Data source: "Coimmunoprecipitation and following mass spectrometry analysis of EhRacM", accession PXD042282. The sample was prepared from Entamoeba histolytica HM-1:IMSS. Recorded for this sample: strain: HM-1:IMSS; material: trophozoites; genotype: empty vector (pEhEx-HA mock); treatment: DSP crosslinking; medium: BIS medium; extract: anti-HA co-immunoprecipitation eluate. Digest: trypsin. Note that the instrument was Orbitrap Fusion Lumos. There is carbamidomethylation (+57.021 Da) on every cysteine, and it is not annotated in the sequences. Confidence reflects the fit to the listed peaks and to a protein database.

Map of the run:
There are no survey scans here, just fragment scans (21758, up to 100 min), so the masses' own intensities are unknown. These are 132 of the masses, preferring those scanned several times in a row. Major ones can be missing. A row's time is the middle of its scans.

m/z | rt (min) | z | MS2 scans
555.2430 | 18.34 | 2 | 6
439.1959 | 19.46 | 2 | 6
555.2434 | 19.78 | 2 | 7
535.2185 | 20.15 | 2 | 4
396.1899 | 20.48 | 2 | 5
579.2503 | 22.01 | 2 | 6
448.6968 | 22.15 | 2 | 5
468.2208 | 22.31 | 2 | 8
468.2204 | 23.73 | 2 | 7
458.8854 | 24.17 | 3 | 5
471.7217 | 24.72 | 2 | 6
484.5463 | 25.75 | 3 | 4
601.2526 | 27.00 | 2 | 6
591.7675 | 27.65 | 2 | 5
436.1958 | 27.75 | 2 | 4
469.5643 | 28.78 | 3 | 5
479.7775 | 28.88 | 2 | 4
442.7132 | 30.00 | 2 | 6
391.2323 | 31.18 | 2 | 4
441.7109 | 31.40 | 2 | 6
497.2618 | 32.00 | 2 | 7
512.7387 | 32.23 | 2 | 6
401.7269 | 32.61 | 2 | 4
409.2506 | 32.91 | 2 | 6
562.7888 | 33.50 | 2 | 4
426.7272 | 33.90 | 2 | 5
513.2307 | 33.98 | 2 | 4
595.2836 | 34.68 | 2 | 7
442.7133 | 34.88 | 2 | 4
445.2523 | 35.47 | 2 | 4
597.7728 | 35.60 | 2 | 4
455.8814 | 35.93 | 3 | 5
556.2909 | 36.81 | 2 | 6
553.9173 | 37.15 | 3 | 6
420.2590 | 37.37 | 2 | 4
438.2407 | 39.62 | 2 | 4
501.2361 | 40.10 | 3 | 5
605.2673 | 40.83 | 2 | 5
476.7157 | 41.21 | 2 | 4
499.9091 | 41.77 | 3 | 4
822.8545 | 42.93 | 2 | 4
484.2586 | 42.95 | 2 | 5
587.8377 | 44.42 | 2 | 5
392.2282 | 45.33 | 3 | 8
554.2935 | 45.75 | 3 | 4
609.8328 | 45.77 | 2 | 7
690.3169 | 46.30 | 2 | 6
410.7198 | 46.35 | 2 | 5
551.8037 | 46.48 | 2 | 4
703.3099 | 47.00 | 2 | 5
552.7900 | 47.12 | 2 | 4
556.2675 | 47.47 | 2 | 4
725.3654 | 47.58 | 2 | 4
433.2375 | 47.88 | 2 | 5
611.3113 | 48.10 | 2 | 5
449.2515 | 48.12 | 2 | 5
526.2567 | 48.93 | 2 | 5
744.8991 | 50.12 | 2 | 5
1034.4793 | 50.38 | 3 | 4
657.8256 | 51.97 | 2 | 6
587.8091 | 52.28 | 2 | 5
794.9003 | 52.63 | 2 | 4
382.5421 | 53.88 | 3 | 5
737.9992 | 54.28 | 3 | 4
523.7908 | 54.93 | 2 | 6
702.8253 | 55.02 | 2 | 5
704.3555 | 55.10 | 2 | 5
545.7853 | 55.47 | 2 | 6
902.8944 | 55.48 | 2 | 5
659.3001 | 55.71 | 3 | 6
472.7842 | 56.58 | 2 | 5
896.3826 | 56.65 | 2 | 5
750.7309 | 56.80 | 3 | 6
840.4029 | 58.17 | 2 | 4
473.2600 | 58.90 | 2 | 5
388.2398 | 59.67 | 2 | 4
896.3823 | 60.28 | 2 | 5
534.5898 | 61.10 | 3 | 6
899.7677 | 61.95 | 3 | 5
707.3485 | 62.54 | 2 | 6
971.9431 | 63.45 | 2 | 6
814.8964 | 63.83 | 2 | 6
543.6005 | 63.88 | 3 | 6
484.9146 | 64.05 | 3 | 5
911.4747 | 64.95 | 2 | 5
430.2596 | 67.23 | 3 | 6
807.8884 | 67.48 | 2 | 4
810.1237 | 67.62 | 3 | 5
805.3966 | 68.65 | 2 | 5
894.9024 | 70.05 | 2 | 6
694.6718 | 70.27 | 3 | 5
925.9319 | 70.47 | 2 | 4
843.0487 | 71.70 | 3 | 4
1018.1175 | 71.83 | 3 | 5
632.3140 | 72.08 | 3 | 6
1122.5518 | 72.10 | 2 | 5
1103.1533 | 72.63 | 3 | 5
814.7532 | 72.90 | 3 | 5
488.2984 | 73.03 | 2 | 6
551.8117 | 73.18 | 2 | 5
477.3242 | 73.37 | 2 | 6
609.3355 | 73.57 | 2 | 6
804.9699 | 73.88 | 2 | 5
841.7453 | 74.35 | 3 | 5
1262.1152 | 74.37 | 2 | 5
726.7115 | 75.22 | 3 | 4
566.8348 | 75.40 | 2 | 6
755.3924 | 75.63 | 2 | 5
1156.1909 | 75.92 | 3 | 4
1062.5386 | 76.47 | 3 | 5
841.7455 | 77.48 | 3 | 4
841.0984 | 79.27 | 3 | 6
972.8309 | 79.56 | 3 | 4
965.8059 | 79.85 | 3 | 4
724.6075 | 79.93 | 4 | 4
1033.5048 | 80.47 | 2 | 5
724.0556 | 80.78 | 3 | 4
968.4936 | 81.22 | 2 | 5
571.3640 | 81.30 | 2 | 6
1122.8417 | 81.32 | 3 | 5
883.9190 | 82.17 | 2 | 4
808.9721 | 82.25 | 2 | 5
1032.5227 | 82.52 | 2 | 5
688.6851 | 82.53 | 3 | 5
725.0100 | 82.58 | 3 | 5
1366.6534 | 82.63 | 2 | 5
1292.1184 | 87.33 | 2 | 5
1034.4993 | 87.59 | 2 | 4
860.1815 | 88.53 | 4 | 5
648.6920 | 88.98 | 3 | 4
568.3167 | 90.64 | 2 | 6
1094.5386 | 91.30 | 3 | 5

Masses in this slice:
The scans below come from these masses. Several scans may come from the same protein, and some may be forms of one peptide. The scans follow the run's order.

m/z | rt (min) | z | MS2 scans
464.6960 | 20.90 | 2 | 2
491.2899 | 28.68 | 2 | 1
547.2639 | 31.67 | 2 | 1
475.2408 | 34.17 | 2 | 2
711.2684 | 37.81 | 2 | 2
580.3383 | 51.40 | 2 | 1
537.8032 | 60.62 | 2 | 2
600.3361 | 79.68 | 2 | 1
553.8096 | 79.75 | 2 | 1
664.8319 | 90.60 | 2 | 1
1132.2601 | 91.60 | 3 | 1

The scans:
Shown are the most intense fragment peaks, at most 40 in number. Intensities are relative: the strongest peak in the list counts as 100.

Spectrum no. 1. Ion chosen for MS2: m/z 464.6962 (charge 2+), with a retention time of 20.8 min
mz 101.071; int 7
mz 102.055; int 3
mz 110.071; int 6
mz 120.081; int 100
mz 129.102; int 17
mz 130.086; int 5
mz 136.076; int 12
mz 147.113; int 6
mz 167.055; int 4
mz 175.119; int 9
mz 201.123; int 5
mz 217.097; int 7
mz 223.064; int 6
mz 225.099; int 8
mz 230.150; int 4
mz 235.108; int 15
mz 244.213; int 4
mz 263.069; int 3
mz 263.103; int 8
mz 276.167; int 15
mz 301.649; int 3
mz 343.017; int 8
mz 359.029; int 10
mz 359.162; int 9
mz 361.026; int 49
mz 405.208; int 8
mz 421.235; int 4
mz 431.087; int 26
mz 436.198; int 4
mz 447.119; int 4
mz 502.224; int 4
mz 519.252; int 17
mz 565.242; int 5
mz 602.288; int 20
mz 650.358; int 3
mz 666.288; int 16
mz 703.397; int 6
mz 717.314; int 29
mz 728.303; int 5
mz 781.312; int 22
Labelled peaks: 120.08 = imm. F | 717.31 = y6-CH4SO | 781.31 = y6 | 602.29 = y5-CH4SO | 519.25 = y4 | 666.29 = y5 | 235.11 = a2 | 276.17 = y2 | 175.12 = y1 | 405.21 = y3 | 263.10 = b2 | 502.22 = y4-NH3 | 102.06 = imm. E | 263.07 = int DM(+15.99)
ID: FDM(+15.99)NETR
Match confidence: 0.99

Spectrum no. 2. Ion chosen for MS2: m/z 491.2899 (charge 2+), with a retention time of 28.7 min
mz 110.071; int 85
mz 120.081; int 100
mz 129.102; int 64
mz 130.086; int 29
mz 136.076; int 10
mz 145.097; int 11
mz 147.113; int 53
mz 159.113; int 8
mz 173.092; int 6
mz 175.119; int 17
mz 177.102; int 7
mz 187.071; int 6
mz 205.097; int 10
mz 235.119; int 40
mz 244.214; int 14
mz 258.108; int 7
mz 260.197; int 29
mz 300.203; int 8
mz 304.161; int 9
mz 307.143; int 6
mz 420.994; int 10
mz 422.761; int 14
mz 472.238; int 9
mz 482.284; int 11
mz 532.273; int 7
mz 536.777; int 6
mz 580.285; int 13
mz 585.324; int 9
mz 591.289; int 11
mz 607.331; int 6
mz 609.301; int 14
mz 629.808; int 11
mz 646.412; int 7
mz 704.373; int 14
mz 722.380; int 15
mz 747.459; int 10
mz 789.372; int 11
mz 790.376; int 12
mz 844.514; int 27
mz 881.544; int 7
Labelled peaks: 110.07 = imm. H | 129.10 = y1-H2O | 147.11 = y1 | 235.12 = b2 | 260.20 = y2 | 130.09 = y1-NH3 | 844.51 = y8 | 722.38 = b7 | 704.37 = b7-H2O | 609.30 = b6 | 422.76 = y8 2+ | 482.28 = precursor-H2O 2+ | 591.29 = b6-H2O | 747.46 = y7 | 585.32 = int PTSSVI | 472.24 = int PTSSV | 646.41 = y6
ID: HPTSSVIIK
Match confidence: 0.99

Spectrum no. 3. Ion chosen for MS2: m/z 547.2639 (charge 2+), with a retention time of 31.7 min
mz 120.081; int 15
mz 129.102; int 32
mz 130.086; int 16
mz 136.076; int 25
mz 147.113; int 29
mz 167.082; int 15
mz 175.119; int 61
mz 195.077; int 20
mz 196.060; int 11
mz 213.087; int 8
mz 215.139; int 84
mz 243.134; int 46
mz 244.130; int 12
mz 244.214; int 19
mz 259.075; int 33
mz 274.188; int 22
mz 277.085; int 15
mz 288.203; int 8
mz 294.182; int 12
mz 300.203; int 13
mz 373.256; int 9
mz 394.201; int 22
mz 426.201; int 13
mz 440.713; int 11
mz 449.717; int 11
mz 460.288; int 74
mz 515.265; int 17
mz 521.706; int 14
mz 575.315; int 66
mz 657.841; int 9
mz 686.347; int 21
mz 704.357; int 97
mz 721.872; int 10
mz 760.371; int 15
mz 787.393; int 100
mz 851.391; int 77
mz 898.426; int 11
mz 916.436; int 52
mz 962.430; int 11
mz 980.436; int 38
Labelled peaks: 787.39 = y7-CH4SO | 704.36 = y6 | 215.14 = a2 | 851.39 = y7 | 460.29 = y4 | 575.32 = y5 | 175.12 = y1 | 916.44 = y8-CH4SO | 243.13 = b2 | 980.44 = y8 | 259.08 = int EM(+15.99)-H2O | 274.19 = y2 | 394.20 = y7-CH4SO 2+ | 686.35 = y6-H2O | 515.27 = precursor-CH4SO 2+ | 277.09 = int EM(+15.99) | 426.20 = y7 2+ | 962.43 = y8-H2O | 373.26 = y3
ID: IEM(+15.99)EDSVVR
Match confidence: 0.99

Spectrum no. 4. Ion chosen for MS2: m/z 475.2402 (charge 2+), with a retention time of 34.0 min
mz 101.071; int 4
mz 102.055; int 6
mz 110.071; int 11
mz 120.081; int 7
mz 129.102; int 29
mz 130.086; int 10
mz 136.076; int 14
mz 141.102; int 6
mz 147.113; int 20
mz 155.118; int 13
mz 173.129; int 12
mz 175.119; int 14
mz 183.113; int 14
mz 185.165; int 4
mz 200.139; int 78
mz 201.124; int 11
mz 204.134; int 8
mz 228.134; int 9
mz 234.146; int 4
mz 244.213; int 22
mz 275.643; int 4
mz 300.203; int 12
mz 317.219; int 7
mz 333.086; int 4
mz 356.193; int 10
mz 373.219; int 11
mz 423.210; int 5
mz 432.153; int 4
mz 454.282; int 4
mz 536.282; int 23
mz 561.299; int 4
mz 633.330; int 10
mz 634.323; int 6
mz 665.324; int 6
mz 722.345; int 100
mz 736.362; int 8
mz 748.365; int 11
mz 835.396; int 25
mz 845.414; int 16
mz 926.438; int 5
Labelled peaks: 722.35 = y6 | 200.14 = a2 | 536.28 = y4 | 136.08 = imm. Y | 175.12 = y1 | 373.22 = y3 | 356.19 = y3-NH3 | 228.13 = b2 | 665.32 = y5 | 102.06 = imm. E
ID: NIGEYPTR
Match confidence: 0.99

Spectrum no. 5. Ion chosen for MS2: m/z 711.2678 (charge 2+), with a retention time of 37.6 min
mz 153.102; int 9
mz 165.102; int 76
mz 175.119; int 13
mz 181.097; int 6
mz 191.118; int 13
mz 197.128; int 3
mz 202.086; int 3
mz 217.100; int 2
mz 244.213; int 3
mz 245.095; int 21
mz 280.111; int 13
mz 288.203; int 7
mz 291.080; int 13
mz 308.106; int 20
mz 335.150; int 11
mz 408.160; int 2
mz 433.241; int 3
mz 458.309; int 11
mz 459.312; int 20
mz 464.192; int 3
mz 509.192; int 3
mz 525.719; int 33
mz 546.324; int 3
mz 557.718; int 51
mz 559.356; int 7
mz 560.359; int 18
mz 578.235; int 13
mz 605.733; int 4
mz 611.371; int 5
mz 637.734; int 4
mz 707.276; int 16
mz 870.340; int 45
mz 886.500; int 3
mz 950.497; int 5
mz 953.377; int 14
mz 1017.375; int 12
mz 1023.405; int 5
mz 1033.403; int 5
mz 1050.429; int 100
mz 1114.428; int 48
Labelled peaks: 1050.43 = y8-CH4SO | 557.72 = y8 2+ | 1114.43 = y8 | 870.34 = y6 | 525.72 = y8-CH4SO 2+ | 308.11 = b2 | 707.28 = y5 | 953.38 = y7-CH4SO | 578.24 = y4 | 175.12 = y1 | 280.11 = a2 | 1017.38 = y7 | 335.15 = y2 | 605.73 = y9-CH4SO 2+ | 637.73 = y9 2+ | 464.19 = y3 | 509.19 = y7 2+ | 408.16 = int PM(+15.99)Y
ID: FCPM(+15.99)YENECR
Match confidence: 0.99

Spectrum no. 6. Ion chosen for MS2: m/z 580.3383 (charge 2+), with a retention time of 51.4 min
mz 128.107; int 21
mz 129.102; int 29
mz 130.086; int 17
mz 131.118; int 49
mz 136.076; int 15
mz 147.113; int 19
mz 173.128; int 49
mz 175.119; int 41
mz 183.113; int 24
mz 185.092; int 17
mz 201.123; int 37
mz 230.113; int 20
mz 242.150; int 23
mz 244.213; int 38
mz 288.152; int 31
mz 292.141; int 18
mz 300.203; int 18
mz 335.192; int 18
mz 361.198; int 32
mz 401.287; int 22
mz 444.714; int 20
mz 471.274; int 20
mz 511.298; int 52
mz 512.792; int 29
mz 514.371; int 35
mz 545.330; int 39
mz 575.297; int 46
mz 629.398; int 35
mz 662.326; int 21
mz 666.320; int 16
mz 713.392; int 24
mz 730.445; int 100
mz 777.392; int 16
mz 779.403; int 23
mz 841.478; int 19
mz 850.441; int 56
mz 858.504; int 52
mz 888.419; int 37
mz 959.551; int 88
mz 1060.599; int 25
Labelled peaks: 730.45 = y6 | 959.55 = y8 | 858.50 = y7 | 173.13 = a2 | 175.12 = y1 | 201.12 = b2 | 514.37 = y4 | 629.40 = y5 | 1060.60 = y9 | 183.11 = b2-H2O | 401.29 = y3 | 230.11 = int TQ | 471.27 = y8-H2O 2+ | 841.48 = y7-NH3
ID: VTTQTDILIR
Match confidence: 0.99

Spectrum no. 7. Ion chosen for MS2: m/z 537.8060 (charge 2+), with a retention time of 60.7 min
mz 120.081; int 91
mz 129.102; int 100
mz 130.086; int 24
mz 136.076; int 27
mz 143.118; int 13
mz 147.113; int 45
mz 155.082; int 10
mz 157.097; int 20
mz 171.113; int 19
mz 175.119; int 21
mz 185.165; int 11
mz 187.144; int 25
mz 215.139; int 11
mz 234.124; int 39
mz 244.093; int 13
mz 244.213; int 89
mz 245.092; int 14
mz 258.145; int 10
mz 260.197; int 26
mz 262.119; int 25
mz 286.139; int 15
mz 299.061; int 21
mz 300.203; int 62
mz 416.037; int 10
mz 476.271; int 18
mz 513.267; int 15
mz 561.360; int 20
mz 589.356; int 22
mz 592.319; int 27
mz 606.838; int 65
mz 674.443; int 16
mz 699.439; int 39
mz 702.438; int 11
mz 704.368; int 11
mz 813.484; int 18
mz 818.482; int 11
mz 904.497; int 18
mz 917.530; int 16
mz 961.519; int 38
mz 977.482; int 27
Labelled peaks: 129.10 = y1-H2O | 147.11 = y1 | 961.52 = y9 | 260.20 = y2 | 130.09 = y1-NH3 | 589.36 = y5 | 171.11 = b2 | 476.27 = y4 | 904.50 = y8 | 143.12 = a2 | 702.44 = y6 | 258.15 = b3
ID: LGSDIISEIK
Match confidence: 0.99

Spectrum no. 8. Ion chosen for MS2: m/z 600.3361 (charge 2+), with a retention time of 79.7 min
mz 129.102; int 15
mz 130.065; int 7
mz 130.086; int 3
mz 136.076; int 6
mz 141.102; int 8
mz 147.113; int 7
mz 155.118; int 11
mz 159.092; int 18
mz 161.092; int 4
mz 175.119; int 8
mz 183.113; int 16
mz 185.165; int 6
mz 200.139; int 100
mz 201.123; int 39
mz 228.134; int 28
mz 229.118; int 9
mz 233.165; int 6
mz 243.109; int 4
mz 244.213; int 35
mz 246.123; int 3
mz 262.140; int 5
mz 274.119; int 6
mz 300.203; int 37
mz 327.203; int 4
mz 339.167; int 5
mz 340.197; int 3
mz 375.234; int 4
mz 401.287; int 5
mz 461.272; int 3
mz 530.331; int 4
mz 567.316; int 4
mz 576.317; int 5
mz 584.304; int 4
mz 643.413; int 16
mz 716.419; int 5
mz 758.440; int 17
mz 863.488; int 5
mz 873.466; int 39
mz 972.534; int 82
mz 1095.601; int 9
Labelled peaks: 200.14 = a2 | 972.53 = y8 | 201.12 = int DL-CO | 873.47 = y7 | 228.13 = b2 | 758.44 = y6 | 643.41 = y5 | 229.12 = int DL | 175.12 = y1 | 401.29 = y3 | 530.33 = y4 | 327.20 = b3
ID: NIVDDLELLR
Match confidence: 0.99

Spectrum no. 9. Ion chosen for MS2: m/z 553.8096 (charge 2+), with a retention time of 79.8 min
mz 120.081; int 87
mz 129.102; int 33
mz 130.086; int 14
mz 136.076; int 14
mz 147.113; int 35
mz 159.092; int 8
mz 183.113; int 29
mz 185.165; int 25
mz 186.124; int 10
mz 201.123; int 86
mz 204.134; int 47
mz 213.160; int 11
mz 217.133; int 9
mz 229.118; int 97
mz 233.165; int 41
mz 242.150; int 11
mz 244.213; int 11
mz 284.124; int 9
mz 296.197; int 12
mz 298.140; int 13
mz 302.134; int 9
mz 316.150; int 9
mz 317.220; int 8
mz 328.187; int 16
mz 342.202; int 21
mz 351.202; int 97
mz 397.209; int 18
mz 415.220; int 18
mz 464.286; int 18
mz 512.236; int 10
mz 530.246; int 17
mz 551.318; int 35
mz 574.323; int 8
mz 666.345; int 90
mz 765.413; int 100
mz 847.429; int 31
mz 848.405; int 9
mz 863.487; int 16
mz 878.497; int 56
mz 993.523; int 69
Labelled peaks: 765.41 = y7 | 351.20 = y3 | 229.12 = b2 | 666.35 = y6 | 120.08 = imm. F | 201.12 = a2 | 993.52 = y9 | 878.50 = y8 | 204.13 = y2 | 147.11 = y1 | 551.32 = y5 | 129.10 = y1-H2O | 185.17 = int IV-CO | 342.20 = b3 | 415.22 = int IVDS | 464.29 = y4 | 328.19 = int DIV | 130.09 = y1-NH3 | 298.14 = int DSI-H2O | 213.16 = int IV | 186.12 = y2-H2O | 316.15 = int DSI | 302.13 = int VDS | 284.12 = int VDS-H2O
ID: IDIVDSIFGK
Match confidence: 0.99

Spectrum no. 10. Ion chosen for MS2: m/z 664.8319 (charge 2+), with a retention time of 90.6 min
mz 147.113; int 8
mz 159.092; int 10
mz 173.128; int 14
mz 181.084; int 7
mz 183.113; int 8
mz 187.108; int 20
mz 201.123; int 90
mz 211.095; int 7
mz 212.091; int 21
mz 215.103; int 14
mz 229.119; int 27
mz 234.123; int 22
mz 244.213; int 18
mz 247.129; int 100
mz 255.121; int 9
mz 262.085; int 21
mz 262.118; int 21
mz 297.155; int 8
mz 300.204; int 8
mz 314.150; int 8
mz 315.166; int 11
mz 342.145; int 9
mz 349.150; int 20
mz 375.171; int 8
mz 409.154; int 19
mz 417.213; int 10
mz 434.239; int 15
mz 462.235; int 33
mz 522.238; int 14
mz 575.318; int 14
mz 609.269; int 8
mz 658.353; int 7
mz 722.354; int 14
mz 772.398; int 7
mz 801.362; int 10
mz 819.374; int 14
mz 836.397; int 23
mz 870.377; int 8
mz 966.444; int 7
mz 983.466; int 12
Labelled peaks: 247.13 = y2 | 201.12 = b2 | 462.24 = b4 | 229.12 = y2-H2O | 836.40 = b7 | 234.12 = int NF-CO | 262.09 = int M(+15.99)N | 262.12 = int NF | 187.11 = int VD-CO | 349.15 = int SNF | 409.15 = int M(+15.99)NF | 434.24 = a4 | 819.37 = b7-NH3 | 522.24 = int NFLM(+15.99) | 215.10 = int VD | 575.32 = b5 | 722.35 = b6 | 173.13 = a2 | 983.47 = b8 | 315.17 = b3 | 183.11 = b2-H2O | 297.16 = b3-H2O | 375.17 = int LM(+15.99)N | 658.35 = b6-CH4SO | 772.40 = b7-CH4SO | 966.44 = b8-NH3
ID: ISNFLM(+15.99)NFVDI
Match confidence: 0.99

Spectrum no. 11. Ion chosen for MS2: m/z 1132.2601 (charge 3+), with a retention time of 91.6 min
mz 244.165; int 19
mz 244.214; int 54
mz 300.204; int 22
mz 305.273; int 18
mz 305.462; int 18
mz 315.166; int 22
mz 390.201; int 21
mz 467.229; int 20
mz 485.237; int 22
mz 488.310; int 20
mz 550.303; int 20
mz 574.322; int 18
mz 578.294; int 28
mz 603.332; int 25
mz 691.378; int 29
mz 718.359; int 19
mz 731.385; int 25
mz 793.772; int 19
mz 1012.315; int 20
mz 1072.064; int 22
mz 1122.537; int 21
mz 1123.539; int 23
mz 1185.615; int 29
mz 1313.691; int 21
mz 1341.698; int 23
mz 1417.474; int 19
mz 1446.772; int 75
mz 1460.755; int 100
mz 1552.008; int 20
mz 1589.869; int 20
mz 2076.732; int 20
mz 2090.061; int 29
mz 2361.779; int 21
Labelled peaks: 1460.76 = y12 | 1446.77 = y25 2+ | 691.38 = int PLGYFI | 578.29 = int PLGYF | 603.33 = y5 | 1123.54 = y9 13C | 1341.70 = y23 2+ | 315.17 = b3 | 485.24 = b5-H2O | 1122.54 = y9 | 488.31 = y4 | 718.36 = y6
ID: LSNSTPLGYFIIDEGLTIPLKFEQDDVLEK
Match confidence: 0.90

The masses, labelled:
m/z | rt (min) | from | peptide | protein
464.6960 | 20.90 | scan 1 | FDM(+15.99)NETR | Inositol polyphosphate 5-phosphatase, putative (C4LSE0)
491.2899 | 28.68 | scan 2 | HPTSSVIIK | Inositol polyphosphate 5-phosphatase, putative (C4LSE0)
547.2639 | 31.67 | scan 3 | IEM(+15.99)EDSVVR | Inositol polyphosphate 5-phosphatase, putative (C4LSE0)
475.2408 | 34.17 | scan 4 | NIGEYPTR | Inositol polyphosphate 5-phosphatase, putative (C4LSE0)
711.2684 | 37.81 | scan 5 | FCPM(+15.99)YENECR | protein disulfide-isomerase (C4M1M6)
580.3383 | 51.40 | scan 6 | VTTQTDILIR | protein disulfide-isomerase (C4M1M6)
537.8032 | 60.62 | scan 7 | LGSDIISEIK | Inositol polyphosphate 5-phosphatase, putative (C4LSE0)
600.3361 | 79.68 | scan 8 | NIVDDLELLR | Hsp70 family protein (C4M5H5)
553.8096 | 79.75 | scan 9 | IDIVDSIFGK | Inositol polyphosphate 5-phosphatase, putative (C4LSE0)
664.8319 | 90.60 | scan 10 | ISNFLM(+15.99)NFVDI | Inositol polyphosphate 5-phosphatase, putative (C4LSE0)
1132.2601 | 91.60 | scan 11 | LSNSTPLGYFIIDEGLTIPLKFEQDDVLEK | Hsp70 family protein (C4M5H5)

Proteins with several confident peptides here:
- Scans 1, 2, 3, 4, 7, 9 and 10: 7 peptides of Inositol polyphosphate 5-phosphatase, putative (EHI_153490, C4LSE0). These scans cover residues 270-276, 328-336, 490-497, 570-579, 614-623, 740-748 and 754-764 of its 764 residues.
- Scans 5 and 6: 2 peptides of protein disulfide-isomerase (EHI_133970, C4M1M6). These scans cover residues 27-46 of its 339 residues.
- Scans 8 and 11: 2 peptides of Hsp70 family protein (EHI_111080, C4M5H5). These scans cover residues 512-541 and 594-603 of its 617 residues.